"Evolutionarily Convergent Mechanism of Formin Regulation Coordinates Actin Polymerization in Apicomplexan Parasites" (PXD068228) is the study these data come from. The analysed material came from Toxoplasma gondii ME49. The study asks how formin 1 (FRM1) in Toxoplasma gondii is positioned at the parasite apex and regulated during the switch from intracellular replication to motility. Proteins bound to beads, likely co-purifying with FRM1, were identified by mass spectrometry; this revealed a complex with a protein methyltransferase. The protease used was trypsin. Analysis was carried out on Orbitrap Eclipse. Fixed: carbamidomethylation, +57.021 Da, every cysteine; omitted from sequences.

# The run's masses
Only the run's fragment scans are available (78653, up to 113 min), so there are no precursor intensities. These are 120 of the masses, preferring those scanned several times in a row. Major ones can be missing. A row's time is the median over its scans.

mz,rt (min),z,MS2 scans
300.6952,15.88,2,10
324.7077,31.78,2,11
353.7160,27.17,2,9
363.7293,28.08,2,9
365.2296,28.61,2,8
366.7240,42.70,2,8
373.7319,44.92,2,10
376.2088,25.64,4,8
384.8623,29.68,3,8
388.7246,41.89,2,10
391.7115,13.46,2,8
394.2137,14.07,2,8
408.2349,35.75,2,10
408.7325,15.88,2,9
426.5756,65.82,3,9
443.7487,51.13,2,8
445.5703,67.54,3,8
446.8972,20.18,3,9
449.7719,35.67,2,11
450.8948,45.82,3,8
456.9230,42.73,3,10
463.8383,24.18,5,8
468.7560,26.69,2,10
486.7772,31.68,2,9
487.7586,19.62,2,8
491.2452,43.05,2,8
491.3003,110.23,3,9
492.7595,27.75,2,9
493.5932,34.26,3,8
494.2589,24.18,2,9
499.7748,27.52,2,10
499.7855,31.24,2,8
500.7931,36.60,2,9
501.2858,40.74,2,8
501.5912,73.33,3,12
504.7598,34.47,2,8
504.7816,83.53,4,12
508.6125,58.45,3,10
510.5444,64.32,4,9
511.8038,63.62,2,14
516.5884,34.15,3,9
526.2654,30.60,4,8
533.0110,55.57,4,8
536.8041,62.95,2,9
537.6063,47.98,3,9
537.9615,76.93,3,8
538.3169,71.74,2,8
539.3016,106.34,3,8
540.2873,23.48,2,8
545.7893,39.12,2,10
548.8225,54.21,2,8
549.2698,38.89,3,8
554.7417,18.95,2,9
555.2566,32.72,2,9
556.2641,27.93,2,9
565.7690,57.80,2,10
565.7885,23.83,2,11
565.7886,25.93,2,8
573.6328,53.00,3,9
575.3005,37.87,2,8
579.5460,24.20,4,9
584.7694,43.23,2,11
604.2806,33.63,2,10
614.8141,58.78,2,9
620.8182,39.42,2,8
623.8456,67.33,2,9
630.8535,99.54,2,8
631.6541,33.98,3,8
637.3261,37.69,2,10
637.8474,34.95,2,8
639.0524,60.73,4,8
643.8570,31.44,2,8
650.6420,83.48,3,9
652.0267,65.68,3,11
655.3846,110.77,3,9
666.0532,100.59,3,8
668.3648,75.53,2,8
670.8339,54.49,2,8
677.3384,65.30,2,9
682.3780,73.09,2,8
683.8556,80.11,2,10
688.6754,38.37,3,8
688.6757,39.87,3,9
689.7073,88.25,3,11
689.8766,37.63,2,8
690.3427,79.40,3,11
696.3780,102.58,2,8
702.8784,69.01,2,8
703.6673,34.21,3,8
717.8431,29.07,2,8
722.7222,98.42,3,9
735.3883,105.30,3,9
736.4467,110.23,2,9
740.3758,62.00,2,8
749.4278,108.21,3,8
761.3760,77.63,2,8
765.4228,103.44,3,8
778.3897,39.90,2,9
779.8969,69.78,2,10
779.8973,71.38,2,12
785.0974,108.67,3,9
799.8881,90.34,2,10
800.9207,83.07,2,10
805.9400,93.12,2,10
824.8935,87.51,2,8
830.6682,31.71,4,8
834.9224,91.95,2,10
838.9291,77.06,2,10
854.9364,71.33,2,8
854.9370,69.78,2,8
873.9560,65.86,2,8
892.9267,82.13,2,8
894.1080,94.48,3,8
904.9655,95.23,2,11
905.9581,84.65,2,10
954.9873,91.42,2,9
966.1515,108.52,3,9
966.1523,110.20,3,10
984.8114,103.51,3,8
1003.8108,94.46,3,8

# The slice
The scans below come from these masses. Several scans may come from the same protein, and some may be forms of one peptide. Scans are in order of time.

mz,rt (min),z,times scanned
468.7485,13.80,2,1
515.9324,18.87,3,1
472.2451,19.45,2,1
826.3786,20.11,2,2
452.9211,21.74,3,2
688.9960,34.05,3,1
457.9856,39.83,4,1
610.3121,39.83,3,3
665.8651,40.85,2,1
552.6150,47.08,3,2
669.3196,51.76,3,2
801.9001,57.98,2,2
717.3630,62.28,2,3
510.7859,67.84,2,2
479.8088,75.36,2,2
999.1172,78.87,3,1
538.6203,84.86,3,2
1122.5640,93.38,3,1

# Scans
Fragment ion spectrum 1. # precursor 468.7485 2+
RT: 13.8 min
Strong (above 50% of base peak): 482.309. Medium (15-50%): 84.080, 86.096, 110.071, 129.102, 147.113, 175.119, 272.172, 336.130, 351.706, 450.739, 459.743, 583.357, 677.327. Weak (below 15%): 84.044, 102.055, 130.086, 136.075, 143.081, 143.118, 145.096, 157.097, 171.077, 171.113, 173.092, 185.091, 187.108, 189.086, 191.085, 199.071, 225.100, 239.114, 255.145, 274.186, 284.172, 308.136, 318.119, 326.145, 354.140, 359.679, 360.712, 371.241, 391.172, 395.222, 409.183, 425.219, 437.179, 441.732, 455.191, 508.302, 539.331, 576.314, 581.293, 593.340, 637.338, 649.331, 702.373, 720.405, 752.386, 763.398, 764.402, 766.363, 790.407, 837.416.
Putative peptide: ESHTPLPR - 0.99
From: Bromodomain-containing protein (TGME49_264640, S8GH82)
Fragment annotation: imm E-H2O 84.044, imm L/I 86.096, a1 102.055, imm H 110.071, y1 175.119, a2 189.086, b2-H2O 199.071, internal SH 225.100, internal HT 239.114, y2-NH3 255.145, y2 272.172, a3 326.145, b3-H2O 336.130, y6-H2O++ 351.706, b3 354.140, y6++ 360.712, y7-H2O++ 395.222, b4-H2O 437.179, b4 455.191, precursor-H2O++ 459.743, y4 482.309, y5 583.357

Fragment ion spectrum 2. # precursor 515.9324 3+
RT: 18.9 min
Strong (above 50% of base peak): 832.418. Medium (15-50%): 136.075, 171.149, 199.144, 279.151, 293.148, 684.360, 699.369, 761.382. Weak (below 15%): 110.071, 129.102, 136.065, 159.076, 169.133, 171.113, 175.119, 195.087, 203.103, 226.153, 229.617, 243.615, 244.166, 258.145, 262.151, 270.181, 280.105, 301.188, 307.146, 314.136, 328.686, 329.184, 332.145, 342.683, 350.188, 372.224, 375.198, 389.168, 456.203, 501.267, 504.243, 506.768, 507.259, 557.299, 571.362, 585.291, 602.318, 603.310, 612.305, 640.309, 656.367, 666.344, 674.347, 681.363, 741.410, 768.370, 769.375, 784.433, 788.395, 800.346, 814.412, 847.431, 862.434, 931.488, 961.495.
Putative peptide: HGHGPVVYPTEAGPK - 0.99
From: Bromodomain-containing protein (TGME49_264640, S8GH82)
Fragment annotation: imm H 110.071, y1-H2O 129.102, imm Y 136.075, b2 195.087, y2-H2O 226.153, b5++ 243.615, y2 244.166, b6++ 293.148, y3 301.188, b3-H2O 314.136, b3 332.145, b7++ 342.683, y7++ 350.188, y4 372.224, b4 389.168, y5 501.267, a6 557.299, b6 585.291, y6 602.318, a7 656.367, b7-H2O 666.344, y7-H2O 681.363, b7 684.360, y7 699.369, b8 847.431, y8 862.434, y9 961.495
Probable second peptide in the scan: VVASAVEAER, charge 2, m/z 515.78; its peaks: y1 175.119, b2 199.144, b3 270.181, y3 375.198, y4 504.243, y5 603.310, y6 674.347, y7 761.382, y8 832.418, y9 931.488

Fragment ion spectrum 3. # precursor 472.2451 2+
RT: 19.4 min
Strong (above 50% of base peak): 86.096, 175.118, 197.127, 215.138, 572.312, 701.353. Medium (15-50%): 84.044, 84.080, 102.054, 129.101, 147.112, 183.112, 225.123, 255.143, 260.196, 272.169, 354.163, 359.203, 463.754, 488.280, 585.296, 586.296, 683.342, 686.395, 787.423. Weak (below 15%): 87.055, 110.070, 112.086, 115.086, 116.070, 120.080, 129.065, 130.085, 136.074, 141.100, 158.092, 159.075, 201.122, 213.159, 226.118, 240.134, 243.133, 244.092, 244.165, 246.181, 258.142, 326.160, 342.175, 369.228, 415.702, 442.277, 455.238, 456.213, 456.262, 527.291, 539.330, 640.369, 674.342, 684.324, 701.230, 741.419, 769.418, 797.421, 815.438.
Putative peptide: EIEVNSPR - 0.85; alternatively another sequence or form - 0.15
From: Bromodomain-containing protein (TGME49_264640, S8GH82)
Fragment annotation: imm E-H2O 84.044, imm L/I 86.096, imm N 87.055, a1 102.054, imm R-NH3 112.086, y1-NH3 158.092, y1 175.118, a2 215.138, b2-H2O 225.123, b2 243.133, y2-NH3 255.143, y2 272.169, y3-NH3 342.175, b3-H2O 354.163, y3 359.203, y4-H2O 455.238, y4-NH3 456.213, y5 572.312, y6-H2O 683.342, y6-NH3 684.324, y6 701.353
Probable second peptide in the scan: RLADALER, charge 2, m/z 472.27; its peaks: y4 488.280, b5 527.291, y6 674.342, b7 769.418, y7 787.423

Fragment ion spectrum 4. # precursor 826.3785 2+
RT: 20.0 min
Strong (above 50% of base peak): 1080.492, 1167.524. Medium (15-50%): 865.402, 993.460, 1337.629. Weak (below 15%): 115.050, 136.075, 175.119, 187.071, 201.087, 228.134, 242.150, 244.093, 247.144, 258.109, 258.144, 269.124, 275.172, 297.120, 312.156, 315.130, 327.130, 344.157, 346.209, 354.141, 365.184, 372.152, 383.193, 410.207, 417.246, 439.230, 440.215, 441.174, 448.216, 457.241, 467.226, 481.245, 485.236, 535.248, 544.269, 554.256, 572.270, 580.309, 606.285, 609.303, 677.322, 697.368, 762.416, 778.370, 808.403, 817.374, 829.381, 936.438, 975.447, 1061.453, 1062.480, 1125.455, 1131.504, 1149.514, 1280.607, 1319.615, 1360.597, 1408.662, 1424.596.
Putative peptide: GGEAGLSSGASTAASGSER - 0.99
From: Bromodomain-containing protein (TGME49_264640, S8GH82)
Fragment annotation: b2 115.050, y1 175.119, internal GE 187.071, internal EA 201.087, internal AGL 242.150, b3 244.093, internal GEA 258.109, internal GLS 258.144, b4-H2O 297.120, b4 315.130, a5 344.157, b5-H2O 354.141, b5 372.152, y4 448.216, a6 457.241, b6-H2O 467.226, b6 485.236, y5 535.248, a7 544.269, b7-H2O 554.256, b7 572.270, y6 606.285, y7 677.322, y8 778.370, precursor-H2O++ 817.374, y9 865.402, y10 936.438, b12 975.447, y11 993.460, y12-H2O 1062.480, y12 1080.492, y13-H2O 1149.514, y13 1167.524, y14 1280.607, y15-H2O 1319.615, y15 1337.629, y16 1408.662

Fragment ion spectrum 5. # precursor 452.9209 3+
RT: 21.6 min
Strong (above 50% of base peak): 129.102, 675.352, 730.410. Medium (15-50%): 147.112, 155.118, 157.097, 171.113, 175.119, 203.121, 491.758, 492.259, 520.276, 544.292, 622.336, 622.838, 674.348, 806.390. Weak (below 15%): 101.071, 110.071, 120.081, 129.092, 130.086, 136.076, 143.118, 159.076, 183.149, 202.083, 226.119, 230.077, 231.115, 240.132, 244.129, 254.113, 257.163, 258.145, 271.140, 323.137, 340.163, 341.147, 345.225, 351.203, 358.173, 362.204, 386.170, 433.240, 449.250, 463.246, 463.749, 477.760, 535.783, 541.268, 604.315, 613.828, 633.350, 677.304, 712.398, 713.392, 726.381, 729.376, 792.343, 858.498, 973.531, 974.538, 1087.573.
Putative peptide: IGVNDKPLSASQK - 0.99
From: Bromodomain-containing protein (TGME49_264640, S8GH82)
Fragment annotation: imm Q 101.071, y1-H2O 129.102, y1-NH3 130.086, a2 143.118, y1 147.112, b2 171.113, y2-H2O 257.163, y2-NH3 258.145, internal GVN 271.140, internal NDK 358.173, y3 362.204, internal GVND 386.170, y4 433.240, y5 520.276, y10-NH3++ 535.783, y10++ 544.292, y12-NH3++ 613.828, y12++ 622.336, y12++ iso1 622.838, y6 633.350, y7-H2O 712.398, y7 730.410, y8 858.498, y9 973.531, y10 1087.573

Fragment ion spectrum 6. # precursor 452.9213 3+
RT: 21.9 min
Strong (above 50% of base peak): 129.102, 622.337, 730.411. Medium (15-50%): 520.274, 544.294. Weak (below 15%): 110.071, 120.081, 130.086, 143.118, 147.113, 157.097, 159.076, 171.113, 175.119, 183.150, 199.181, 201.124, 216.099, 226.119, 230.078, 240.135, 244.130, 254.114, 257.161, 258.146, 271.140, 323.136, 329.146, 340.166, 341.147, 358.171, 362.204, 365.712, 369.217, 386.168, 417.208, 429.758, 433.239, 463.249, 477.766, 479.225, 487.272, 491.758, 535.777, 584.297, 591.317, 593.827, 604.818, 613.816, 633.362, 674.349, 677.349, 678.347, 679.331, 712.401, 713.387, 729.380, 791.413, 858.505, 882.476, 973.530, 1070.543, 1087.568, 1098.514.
The same precursor as scan 5 and at about the same time. Recurring here: scan 5's y5, y6, y7, y8, y9, y10, y10++ and y12++.
Putative peptide: IGVNDKPLSASQK - 0.99
From: Bromodomain-containing protein (TGME49_264640, S8GH82)
Fragment annotation: y1-H2O 129.102, y1-NH3 130.086, a2 143.118, y1 147.113, internal GV 157.097, internal SA 159.076, b2 171.113, internal LS 201.124, internal SQ 216.099, internal ND 230.078, internal DK 244.130, y2-H2O 257.161, y2-NH3 258.146, internal GVN 271.140, internal VND 329.146, internal NDK 358.171, y3 362.204, y7++ 365.712, internal PLSA 369.217, internal GVND 386.168, y8++ 429.758, y4 433.239, y9++ 487.272, y5 520.274, y10-NH3++ 535.777, y10++ 544.294, y11++ 593.827, y12-NH3++ 613.816, y12++ 622.337, y6 633.362, y7-H2O 712.401, y7-NH3 713.387, y7 730.411, y8 858.505, y9 973.530, y10-NH3 1070.543, y10 1087.568

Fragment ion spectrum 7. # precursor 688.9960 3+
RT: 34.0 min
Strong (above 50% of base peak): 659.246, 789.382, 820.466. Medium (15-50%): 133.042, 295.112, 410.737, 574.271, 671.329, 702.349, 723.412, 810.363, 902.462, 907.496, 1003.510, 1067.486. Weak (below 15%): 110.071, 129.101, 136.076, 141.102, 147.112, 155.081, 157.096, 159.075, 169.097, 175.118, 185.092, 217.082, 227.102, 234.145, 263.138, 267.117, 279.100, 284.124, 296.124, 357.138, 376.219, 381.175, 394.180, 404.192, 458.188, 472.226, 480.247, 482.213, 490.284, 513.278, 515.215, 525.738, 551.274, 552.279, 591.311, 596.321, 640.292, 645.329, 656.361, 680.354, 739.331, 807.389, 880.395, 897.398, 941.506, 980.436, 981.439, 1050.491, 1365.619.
Putative peptide: APGPEVSGDSTCSPPLHAASK - 0.99
From: Bromodomain-containing protein (TGME49_264640, S8GH82)
Fragment annotation: imm H 110.071, y1-H2O 129.101, imm C(cam) 133.042, a2 141.102, y1 147.112, b2 169.097, y2 234.145, internal GPE 284.124, y4 376.219, internal PGPE 381.175, y8++ 410.737, internal PGPEV 480.247, y5 513.278, b6 551.274, y7 723.412, y16++ 807.389, b9 810.363, y8 820.466, b10 897.398, y9 907.496, b11-H2O 980.436, y10-NH3 1050.491

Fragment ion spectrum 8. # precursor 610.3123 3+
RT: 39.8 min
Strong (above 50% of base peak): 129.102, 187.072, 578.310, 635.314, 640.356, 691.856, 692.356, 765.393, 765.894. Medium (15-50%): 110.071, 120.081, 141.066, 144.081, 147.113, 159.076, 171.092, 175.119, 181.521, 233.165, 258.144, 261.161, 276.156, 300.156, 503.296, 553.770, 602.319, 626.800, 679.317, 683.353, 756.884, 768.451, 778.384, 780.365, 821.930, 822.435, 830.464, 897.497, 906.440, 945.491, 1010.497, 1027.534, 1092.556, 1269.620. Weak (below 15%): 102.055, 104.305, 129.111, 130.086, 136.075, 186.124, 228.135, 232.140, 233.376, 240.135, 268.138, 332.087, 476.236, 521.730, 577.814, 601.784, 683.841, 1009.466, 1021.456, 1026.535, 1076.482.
Putative peptide: GELFLNEEEKHSIQR - 0.99
From: Bromodomain-containing protein (TGME49_264640, S8GH82)
Fragment annotation: imm E 102.055, imm H 110.071, imm F 120.081, a2 159.076, y1 175.119, b2 187.072, b3 300.156, y4 503.296, y10-NH3++ 626.800, y10++ 635.314, y5 640.356, y11++ 691.856, y11++ iso1 692.356, y12-NH3++ 756.884, y12++ 765.393, y12++ iso1 765.894, y6 768.451, y13++ 821.930, y7 897.497, y8 1026.535, y8 iso1 1027.534, y10 1269.620

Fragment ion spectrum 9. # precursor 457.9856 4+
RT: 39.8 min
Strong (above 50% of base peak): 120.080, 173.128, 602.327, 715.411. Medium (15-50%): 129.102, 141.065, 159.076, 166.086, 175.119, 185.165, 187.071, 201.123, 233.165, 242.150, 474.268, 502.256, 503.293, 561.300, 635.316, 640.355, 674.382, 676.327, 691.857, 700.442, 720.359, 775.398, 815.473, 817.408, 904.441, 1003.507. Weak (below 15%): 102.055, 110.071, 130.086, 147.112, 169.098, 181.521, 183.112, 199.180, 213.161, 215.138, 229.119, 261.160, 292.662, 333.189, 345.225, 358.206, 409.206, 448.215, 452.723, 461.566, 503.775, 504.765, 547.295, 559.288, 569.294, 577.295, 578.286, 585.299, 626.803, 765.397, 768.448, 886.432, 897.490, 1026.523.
Same neutral mass as scan 8, at another charge and at about the same time. Shared peaks include scan 8's y4, y5, y6, y7, y8, y10++, y11++ and y12++.
Putative peptide: GELFLNEEEKHSIQR - 0.99
From: Bromodomain-containing protein (TGME49_264640, S8GH82)
Fragment annotation: imm E 102.055, imm H 110.071, imm F 120.080, a2 159.076, y1 175.119, b2 187.071, y11+++ 461.566, y4 503.293, y8-H2O++ 504.765, y9-H2O++ 569.294, y9++ 578.286, y10-NH3++ 626.803, y10++ 635.316, y5 640.355, y11++ 691.857, y12++ 765.397, y6 768.448, y7 897.490, y8 1026.523
Probable second peptide in the scan: GAILLDGTR, charge 2, m/z 458.27; its peaks: b3 242.150, y3 333.189, y4 448.215, y5 561.300, y6 674.382

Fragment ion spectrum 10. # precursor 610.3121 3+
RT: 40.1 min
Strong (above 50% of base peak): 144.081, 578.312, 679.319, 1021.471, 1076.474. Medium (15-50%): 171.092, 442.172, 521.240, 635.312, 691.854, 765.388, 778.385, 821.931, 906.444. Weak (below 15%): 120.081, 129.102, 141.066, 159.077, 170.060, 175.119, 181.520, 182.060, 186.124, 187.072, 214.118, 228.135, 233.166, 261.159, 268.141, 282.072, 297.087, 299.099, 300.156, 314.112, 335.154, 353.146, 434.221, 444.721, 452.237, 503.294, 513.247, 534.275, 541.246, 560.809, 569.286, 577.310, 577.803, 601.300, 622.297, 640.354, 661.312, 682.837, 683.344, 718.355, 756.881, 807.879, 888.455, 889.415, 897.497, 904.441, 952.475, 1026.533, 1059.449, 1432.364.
The same precursor as scan 8 and at about the same time. Recurring here: that scan's y4, y5, y7, y8, y10++, y11++, y12++ and y13++.
Putative peptide: GELFLNEEEKHSIQR - 0.99
From: Bromodomain-containing protein (TGME49_264640, S8GH82)
Fragment annotation: imm F 120.081, a2 159.077, y1 175.119, b2 187.072, b3 300.156, y4 503.294, y9-H2O++ 569.286, y10++ 635.312, y5 640.354, y11-NH3++ 683.344, y11++ 691.854, y12-NH3++ 756.881, y12++ 765.388, y13++ 821.931, y7 897.497, y8 1026.533

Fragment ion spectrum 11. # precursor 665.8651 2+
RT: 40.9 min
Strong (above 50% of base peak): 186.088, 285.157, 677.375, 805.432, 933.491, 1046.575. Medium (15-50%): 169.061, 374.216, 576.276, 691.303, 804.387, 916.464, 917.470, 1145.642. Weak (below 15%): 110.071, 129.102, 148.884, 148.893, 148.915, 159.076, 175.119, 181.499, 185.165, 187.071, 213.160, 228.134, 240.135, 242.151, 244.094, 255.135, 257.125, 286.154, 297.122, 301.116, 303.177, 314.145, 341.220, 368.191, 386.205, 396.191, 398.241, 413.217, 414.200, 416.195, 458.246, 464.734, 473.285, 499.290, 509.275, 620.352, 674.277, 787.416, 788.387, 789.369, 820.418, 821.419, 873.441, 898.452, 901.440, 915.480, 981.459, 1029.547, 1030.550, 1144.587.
Putative peptide: GQVIQQGFVAQR - 0.99
From: Bromodomain-containing protein (TGME49_264640, S8GH82)
Fragment annotation: b2-NH3 169.061, y1 175.119, internal VI-CO 185.165, b2 186.088, internal VI 213.160, internal QV 228.134, internal IQ 242.151, internal QQ 257.125, b3 285.157, y2-NH3 286.154, y2 303.177, internal QQG 314.145, internal QVI 341.220, y3 374.216, b4 398.241, y4 473.285, b5-NH3 509.275, y5 620.352, y6 677.375, y7 805.432, y8-NH3 916.464, y8 933.491, y9-NH3 1029.547, y9 1046.575, y10 1145.642

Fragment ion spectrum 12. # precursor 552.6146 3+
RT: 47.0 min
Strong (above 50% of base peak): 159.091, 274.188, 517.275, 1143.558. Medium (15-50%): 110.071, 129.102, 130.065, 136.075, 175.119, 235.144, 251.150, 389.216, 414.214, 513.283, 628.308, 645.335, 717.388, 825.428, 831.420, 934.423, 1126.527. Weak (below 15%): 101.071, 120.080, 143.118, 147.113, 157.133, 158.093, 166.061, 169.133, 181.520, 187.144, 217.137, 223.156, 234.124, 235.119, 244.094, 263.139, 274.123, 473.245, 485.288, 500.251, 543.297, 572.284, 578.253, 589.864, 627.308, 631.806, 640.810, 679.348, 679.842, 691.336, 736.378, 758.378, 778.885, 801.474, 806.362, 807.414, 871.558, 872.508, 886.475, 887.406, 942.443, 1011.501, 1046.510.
Putative peptide: VYIHPSQWQQDVR - 0.99
From: Bromodomain-containing protein (TGME49_264640, S8GH82)
Fragment annotation: imm Q 101.071, imm H 110.071, imm Y 136.075, y1-NH3 158.093, imm W 159.091, y1 175.119, internal IH-CO 223.156, internal HP 235.119, a2 235.144, internal QD 244.094, internal IH 251.150, b2 263.139, y2 274.188, y3 389.216, internal YIH 414.214, a4 485.288, y4-NH3 500.251, b4 513.283, y4 517.275, y9++ 572.284, y5-NH3 628.308, y10-H2O++ 631.806, y10++ 640.810, y5 645.335, y12++ 778.885, b7-H2O 807.414, b7 825.428, y6 831.420, y7-NH3 942.443, b8 1011.501, y8 1046.510, y9-NH3 1126.527, y9 1143.558

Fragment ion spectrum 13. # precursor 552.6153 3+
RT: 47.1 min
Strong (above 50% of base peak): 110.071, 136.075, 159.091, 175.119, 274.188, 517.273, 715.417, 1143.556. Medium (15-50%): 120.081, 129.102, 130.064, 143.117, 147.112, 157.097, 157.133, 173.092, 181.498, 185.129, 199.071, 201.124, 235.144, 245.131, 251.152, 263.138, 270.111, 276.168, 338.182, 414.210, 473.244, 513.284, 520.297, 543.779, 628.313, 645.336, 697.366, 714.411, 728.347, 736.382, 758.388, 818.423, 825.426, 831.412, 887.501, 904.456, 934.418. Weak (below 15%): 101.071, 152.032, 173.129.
The same precursor as scan 12 and at about the same time. Shared peaks include that scan's b4, b7, y1, y2, y4, y5, y6 and y9.
Putative peptide: VYIHPSQWQQDVR - 0.99
From: Bromodomain-containing protein (TGME49_264640, S8GH82)
Fragment annotation: imm Q 101.071, imm H 110.071, imm Y 136.075, imm W 159.091, y1 175.119, a2 235.144, b2-H2O 245.131, internal IH 251.152, b2 263.138, y2 274.188, b4 513.284, y4 517.273, y5 645.336, b6 697.366, b7 825.426, y6 831.412, y9 1143.556

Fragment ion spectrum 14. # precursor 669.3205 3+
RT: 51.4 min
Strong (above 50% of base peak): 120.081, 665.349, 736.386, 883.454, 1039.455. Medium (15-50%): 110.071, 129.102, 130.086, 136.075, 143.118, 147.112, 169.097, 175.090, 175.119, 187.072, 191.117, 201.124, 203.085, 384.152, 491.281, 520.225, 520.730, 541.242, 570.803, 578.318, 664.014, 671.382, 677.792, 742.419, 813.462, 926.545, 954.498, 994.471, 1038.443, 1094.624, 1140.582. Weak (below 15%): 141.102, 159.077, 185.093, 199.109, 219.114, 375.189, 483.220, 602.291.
Putative peptide: MATSSVSTTGEAFASSSGTVK - 0.90
From: Bromodomain-containing protein (TGME49_264640, S8GH82)
Fragment annotation: imm F 120.081, y1-H2O 129.102, y1-NH3 130.086, y1 147.112, a2 175.090, b2 203.085, internal TSSV 375.189, y5 491.281, y6 578.318, y7 665.349, y8 736.386, y9 883.454, y10 954.498
Probable second peptide in the scan: AATPALAAGTLPAGR, charge 2, m/z 669.38; its peaks: y1 175.119, y7 671.382, y8 742.419, y9 813.462, y10 926.545

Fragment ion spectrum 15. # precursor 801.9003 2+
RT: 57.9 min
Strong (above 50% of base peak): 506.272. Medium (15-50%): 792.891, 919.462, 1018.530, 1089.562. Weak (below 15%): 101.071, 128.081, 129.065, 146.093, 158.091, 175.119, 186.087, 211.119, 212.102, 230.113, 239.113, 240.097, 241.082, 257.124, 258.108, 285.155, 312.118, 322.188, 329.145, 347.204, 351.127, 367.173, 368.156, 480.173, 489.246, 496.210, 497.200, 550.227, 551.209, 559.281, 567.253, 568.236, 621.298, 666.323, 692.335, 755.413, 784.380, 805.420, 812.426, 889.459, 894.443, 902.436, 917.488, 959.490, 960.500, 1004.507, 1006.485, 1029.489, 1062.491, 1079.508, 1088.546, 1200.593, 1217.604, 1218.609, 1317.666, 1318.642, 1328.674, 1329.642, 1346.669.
Putative peptide: QQQEAVNLADPSFR - 0.99
From: Bromodomain-containing protein (TGME49_264640, S8GH82)
Fragment annotation: a1 101.071, y1-NH3 158.091, y1 175.119, internal QE-CO 230.113, b2-H2O 239.113, b2-NH3 240.097, b2 257.124, internal QE 258.108, internal AVN 285.155, y2 322.188, internal QEA 329.145, b3-H2O 367.173, b3-NH3 368.156, y4-NH3 489.246, b4-H2O 496.210, b4-NH3 497.200, y4 506.272, b5-H2O 567.253, b5-NH3 568.236, y5 621.298, b6-H2O 666.323, y6 692.335, precursor-H2O++ 792.891, y7 805.420, y8-NH3 902.436, y8 919.462, y9 1018.530, b10-H2O 1079.508, y10 1089.562, y11-H2O 1200.593, y11 1218.609, y12-NH3 1329.642, y12 1346.669

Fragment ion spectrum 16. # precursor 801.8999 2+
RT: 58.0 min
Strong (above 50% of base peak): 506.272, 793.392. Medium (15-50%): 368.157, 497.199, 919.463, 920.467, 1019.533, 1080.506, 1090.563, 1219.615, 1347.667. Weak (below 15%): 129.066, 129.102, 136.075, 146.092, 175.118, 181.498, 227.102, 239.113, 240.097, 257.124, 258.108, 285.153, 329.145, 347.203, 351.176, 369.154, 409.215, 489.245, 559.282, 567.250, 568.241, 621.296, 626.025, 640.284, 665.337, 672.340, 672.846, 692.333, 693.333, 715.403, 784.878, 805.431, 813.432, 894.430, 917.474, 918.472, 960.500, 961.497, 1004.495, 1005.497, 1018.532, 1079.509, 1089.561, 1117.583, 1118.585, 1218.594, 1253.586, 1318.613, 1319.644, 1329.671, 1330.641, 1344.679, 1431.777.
The same precursor as scan 15 and at about the same time. Recurring here: scan 15's y4, y5, y6, y7, y8, y9, y10 and y11.
Putative peptide: QQQEAVNLADPSFR - 0.99
From: Bromodomain-containing protein (TGME49_264640, S8GH82)
Fragment annotation: y1 175.118, b2-H2O 239.113, b2-NH3 240.097, b2 257.124, internal QE 258.108, internal AVN 285.153, internal QEA 329.145, b3-NH3 368.157, y3 409.215, y4-NH3 489.245, b4-NH3 497.199, y4 506.272, b5-H2O 567.250, b5-NH3 568.241, y5 621.296, y12-NH3++ 665.337, y6 692.333, precursor-NH3++ 793.392, y7 805.431, b8-NH3 894.430, y8 919.463, y9 1018.532, b10-H2O 1079.509, b10-NH3 1080.506, y10 1089.561, y11 1218.594

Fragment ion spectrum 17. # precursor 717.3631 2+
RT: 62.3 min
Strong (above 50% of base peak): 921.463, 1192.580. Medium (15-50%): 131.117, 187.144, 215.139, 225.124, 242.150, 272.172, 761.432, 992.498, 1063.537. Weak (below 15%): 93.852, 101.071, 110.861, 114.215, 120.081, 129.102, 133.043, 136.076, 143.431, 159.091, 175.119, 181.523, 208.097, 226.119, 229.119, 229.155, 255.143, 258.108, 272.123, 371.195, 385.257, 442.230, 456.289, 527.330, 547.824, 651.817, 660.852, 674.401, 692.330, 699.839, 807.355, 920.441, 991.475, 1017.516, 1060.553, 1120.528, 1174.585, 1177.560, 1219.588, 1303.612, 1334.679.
Putative peptide: LQEAACSFAALPR - 0.99
From: Bromodomain-containing protein (TGME49_264640, S8GH82)
Fragment annotation: imm Q 101.071, imm F 120.081, imm C(cam) 133.043, y1 175.119, b2-NH3 225.124, b2 242.150, y2-NH3 255.143, internal QE 258.108, internal EAA 272.123, y2 272.172, b3 371.195, y3 385.257, b4 442.230, y4 456.289, y5 527.330, y12-H2O++ 651.817, y6 674.401, y7 761.432, y8 921.463, y9 992.498, y10 1063.537, y11 1192.580, y12-NH3 1303.612
Probable second peptide in the scan: TLVEALDTM(+15.99)EAPK, charge 2, m/z 717.36; its peaks: b2 215.139, y6 692.330, y7 807.355, y8 920.441, y9 991.475, y10 1120.528, y11 1219.588

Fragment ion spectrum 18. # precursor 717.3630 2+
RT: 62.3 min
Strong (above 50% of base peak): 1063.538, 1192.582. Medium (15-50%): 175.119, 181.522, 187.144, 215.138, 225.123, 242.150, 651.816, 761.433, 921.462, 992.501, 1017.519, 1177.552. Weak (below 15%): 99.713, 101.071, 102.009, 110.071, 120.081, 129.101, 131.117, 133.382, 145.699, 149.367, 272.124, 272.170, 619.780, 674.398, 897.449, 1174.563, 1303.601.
The same precursor as scan 17 and at about the same time. Recurring here: scan 17's y1, y2, y6, y7, y8, y9, y10 and y11.
Putative peptide: LQEAACSFAALPR - 0.99
From: Bromodomain-containing protein (TGME49_264640, S8GH82)
Fragment annotation: imm Q 101.071, imm F 120.081, y1 175.119, b2-NH3 225.123, b2 242.150, internal EAA 272.124, y2 272.170, y12-H2O++ 651.816, y6 674.398, y7 761.433, y8 921.462, y9 992.501, y10 1063.538, y11-H2O 1174.563, y11 1192.582, y12-NH3 1303.601

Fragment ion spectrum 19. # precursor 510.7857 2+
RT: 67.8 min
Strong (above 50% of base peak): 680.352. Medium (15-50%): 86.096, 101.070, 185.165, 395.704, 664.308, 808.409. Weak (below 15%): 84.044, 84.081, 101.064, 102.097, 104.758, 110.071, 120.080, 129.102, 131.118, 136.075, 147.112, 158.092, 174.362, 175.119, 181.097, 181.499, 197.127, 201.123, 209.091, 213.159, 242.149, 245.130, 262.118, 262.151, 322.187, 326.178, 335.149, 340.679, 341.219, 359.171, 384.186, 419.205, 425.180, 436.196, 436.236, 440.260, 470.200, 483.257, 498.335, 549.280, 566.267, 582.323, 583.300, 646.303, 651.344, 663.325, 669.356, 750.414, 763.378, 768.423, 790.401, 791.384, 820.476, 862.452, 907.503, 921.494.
Putative peptide: VLQPFNFR - 0.99
From: Bromodomain-containing protein (TGME49_264640, S8GH82)
Fragment annotation: imm Q-NH3 84.044, imm L/I 86.096, imm Q 101.070, imm F 120.080, y1-NH3 158.092, y1 175.119, a2 185.165, b2 213.159, internal LQ 242.149, internal PF 245.130, internal FN 262.118, y2 322.187, y5++ 340.679, b3 341.219, internal PFN 359.171, y3-NH3 419.205, y3 436.236, y4-NH3 566.267, y4 583.300, y5-NH3 663.325, y5 680.352, y6-NH3 791.384, y6 808.409, y7 921.494

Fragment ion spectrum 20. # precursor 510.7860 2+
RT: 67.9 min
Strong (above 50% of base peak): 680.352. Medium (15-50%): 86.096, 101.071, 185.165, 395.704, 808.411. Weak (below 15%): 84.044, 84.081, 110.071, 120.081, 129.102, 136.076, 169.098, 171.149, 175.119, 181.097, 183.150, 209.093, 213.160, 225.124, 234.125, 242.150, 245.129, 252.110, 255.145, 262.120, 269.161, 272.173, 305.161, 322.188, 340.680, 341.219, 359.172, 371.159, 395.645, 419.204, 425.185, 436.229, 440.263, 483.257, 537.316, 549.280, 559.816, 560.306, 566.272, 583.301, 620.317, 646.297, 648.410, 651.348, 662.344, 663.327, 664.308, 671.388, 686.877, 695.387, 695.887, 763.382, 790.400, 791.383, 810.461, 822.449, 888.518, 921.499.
The same precursor as scan 19 and at about the same time. Recurring here: scan 19's y1, y2, y3, y4, y5, y5++, y6 and y7.
Putative peptide: VLQPFNFR - 0.99
From: Bromodomain-containing protein (TGME49_264640, S8GH82)
Fragment annotation: imm Q-NH3 84.044, imm L/I 86.096, imm Q 101.071, imm F 120.081, y1 175.119, a2 185.165, b2 213.160, internal FN-CO 234.125, internal LQ 242.150, internal PF 245.129, internal FN 262.120, y2-NH3 305.161, y2 322.188, y5++ 340.680, b3 341.219, internal PFN 359.172, y3-NH3 419.204, y3 436.229, y4-NH3 566.272, y4 583.301, y5-NH3 663.327, y5 680.352, y6-NH3 791.383, y6 808.411, y7 921.499

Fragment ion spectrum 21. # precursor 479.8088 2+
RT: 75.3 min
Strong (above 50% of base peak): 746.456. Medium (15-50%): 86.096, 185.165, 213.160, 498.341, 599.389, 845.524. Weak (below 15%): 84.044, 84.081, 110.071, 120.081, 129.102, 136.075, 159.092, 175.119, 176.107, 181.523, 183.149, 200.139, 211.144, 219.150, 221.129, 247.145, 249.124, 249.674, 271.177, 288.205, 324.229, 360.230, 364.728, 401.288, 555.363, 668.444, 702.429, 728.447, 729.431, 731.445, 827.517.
Putative peptide: IVFTPILR - 0.99
From: Bromodomain-containing protein (TGME49_264640, S8GH82)
Fragment annotation: imm L/I 86.096, imm F 120.081, y1 175.119, internal PI-CO 183.149, a2 185.165, internal PI 211.144, b2 213.160, internal VF-CO 219.150, internal FT-CO 221.129, internal VF 247.145, internal FT 249.124, y4++ 249.674, y2-NH3 271.177, y2 288.205, internal PIL 324.229, b3 360.230, y6-H2O++ 364.728, y3 401.288, y4 498.341, y5 599.389, y6-H2O 728.447, y6-NH3 729.431, y6 746.456, y7-H2O 827.517, y7 845.524

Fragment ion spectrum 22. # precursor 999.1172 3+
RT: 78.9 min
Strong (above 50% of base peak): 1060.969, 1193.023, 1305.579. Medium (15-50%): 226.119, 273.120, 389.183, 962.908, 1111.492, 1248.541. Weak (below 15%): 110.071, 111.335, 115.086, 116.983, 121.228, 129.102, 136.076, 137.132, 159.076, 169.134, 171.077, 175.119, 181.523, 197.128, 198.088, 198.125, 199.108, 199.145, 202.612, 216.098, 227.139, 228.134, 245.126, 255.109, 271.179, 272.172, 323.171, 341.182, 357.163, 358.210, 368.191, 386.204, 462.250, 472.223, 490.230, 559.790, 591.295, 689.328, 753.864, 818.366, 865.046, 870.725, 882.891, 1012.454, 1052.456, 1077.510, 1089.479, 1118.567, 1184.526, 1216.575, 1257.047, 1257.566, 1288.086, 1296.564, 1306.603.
Putative peptide: SAGGLPQYTPVCEEEGSDEIREEVMGR - 0.99
From: Bromodomain-containing protein (TGME49_264640, S8GH82)
Fragment annotation: imm Y 136.076, b2 159.076, internal PV-CO 169.134, y1 175.119, internal PV 197.128, b3-H2O 198.088, internal PQ-CO 198.125, internal TP 199.108, b3 216.098, internal PQ 226.119, internal GGL 228.134, a4 245.126, b4-H2O 255.109, b4 273.120, internal PVC 357.163, a5 358.210, b5-H2O 368.191, b5 386.204, internal PQY 389.183, y4 462.250, internal PQYT 490.230, y9++ 559.790, y5 591.295, y12++ 689.328, y14++ 818.366, y15++ 882.891, y16++ 962.908, y18-NH3++ 1052.456, y18++ 1060.969, y19++ 1111.492, y9 1118.567, y20++ 1193.023, y10-NH3 1216.575, y21-NH3++ 1248.541, y21++ 1257.047, y22-H2O++ 1296.564, y22++ 1305.579

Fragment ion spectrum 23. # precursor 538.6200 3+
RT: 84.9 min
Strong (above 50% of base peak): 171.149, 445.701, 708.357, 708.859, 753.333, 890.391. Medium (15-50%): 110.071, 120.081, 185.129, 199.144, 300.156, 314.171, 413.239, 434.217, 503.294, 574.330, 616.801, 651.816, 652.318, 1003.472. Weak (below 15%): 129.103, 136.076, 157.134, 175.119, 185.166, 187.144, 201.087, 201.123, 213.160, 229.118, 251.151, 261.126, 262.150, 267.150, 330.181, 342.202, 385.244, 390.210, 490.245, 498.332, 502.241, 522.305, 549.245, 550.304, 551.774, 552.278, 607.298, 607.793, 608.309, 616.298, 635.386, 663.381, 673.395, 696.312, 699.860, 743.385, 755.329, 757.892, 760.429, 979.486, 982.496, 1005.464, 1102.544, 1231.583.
Putative peptide: VVLAEVLHGFDCVR - 0.99
From: Bromodomain-containing protein (TGME49_264640, S8GH82)
Fragment annotation: imm H 110.071, imm F 120.081, internal LA-CO 157.134, a2 171.149, y1 175.119, internal LA 185.129, internal VL-CO 185.166, b2 199.144, internal AE 201.087, internal EV-CO 201.123, internal VL 213.160, internal EV 229.118, internal LH 251.151, internal AEV 300.156, internal LAE 314.171, internal EVL 342.202, internal VLAE 413.239, y3 434.217, y7++ 445.701, y8++ 502.241, y4 549.245, y9++ 551.774, y10-H2O++ 607.298, y10++ 616.298, y10++ iso1 616.801, y11++ 651.816, y11++ iso1 652.318, y5 696.312, y12++ 708.357, y12++ iso1 708.859, y6 753.333, y13++ 757.892, y7 890.391, y8 1003.472, y9 1102.544, y10 1231.583

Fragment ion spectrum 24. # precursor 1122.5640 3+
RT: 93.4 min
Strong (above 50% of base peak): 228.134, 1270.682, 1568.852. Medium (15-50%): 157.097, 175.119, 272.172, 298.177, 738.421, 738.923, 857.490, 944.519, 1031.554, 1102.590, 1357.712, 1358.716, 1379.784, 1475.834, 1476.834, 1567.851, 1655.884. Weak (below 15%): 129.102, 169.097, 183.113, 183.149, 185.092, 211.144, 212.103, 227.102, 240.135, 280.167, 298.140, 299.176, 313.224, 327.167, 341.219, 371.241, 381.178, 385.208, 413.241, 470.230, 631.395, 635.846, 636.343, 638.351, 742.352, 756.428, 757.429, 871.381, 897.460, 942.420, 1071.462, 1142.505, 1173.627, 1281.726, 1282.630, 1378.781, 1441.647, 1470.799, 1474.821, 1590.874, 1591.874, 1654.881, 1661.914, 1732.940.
Putative peptide: GVALPEATAGSQEAEAGTASPLSPAASSPEFLVPR - 0.99
From: Bromodomain-containing protein (TGME49_264640, S8GH82)
Fragment annotation: a2 129.102, b2 157.097, internal PA 169.097, y1 175.119, internal LP-CO 183.149, internal SP 185.092, internal LP 211.144, internal PE 227.102, b3 228.134, internal PAA 240.135, y2 272.172, internal SPL-H2O 280.167, internal PEA 298.140, internal SPL 298.177, a4 313.224, internal SPAA 327.167, b4 341.219, y3 371.241, internal SPLS 385.208, y5 631.395, y12++ 635.846, y12++ iso1 636.343, b7 638.351, y7 857.490, y8 944.519, y9 1031.554, y10 1102.590, y11 1173.627, y12 1270.682, b14 1282.630, y13 1357.712, y13 iso1 1358.716, y14 1470.799, y15 1567.851, y15 iso1 1568.852, y16 1654.881, y16 iso1 1655.884

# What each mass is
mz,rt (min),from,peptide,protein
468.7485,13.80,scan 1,ESHTPLPR,Bromodomain-containing protein (S8GH82)
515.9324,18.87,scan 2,HGHGPVVYPTEAGPK,Bromodomain-containing protein (S8GH82)
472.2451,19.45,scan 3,EIEVNSPR,Bromodomain-containing protein (S8GH82)
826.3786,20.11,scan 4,GGEAGLSSGASTAASGSER,Bromodomain-containing protein (S8GH82)
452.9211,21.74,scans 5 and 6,IGVNDKPLSASQK,Bromodomain-containing protein (S8GH82)
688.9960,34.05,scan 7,APGPEVSGDSTCSPPLHAASK,Bromodomain-containing protein (S8GH82)
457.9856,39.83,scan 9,GELFLNEEEKHSIQR,Bromodomain-containing protein (S8GH82)
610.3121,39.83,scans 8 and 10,GELFLNEEEKHSIQR,Bromodomain-containing protein (S8GH82)
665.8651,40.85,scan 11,GQVIQQGFVAQR,Bromodomain-containing protein (S8GH82)
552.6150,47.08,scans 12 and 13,VYIHPSQWQQDVR,Bromodomain-containing protein (S8GH82)
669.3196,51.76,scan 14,MATSSVSTTGEAFASSSGTVK,Bromodomain-containing protein (S8GH82)
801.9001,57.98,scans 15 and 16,QQQEAVNLADPSFR,Bromodomain-containing protein (S8GH82)
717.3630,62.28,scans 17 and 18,LQEAACSFAALPR,Bromodomain-containing protein (S8GH82)
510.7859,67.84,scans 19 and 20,VLQPFNFR,Bromodomain-containing protein (S8GH82)
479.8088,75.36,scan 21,IVFTPILR,Bromodomain-containing protein (S8GH82)
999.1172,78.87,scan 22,SAGGLPQYTPVCEEEGSDEIREEVMGR,Bromodomain-containing protein (S8GH82)
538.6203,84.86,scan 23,VVLAEVLHGFDCVR,Bromodomain-containing protein (S8GH82)
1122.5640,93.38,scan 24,GVALPEATAGSQEAEAGTASPLSPAASSPEFLVPR,Bromodomain-containing protein (S8GH82)

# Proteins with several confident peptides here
- Scans 1, 2, 3, 4, 5, 6, 7, 8, 9, 10, 11, 12, 13, 14, 15, 16, 17, 18, 19, 20, 21, 22, 23 and 24: 17 peptides of Bromodomain-containing protein (TGME49_264640, S8GH82). These scans cover residues 15-35, 69-124, 196-232, 273-285, 473-499, 560-572, 870-882, 953-966, 1097-1104, 1152-1166, 1172-1179, 1255-1281 and 1322-1333 of its 1354 residues.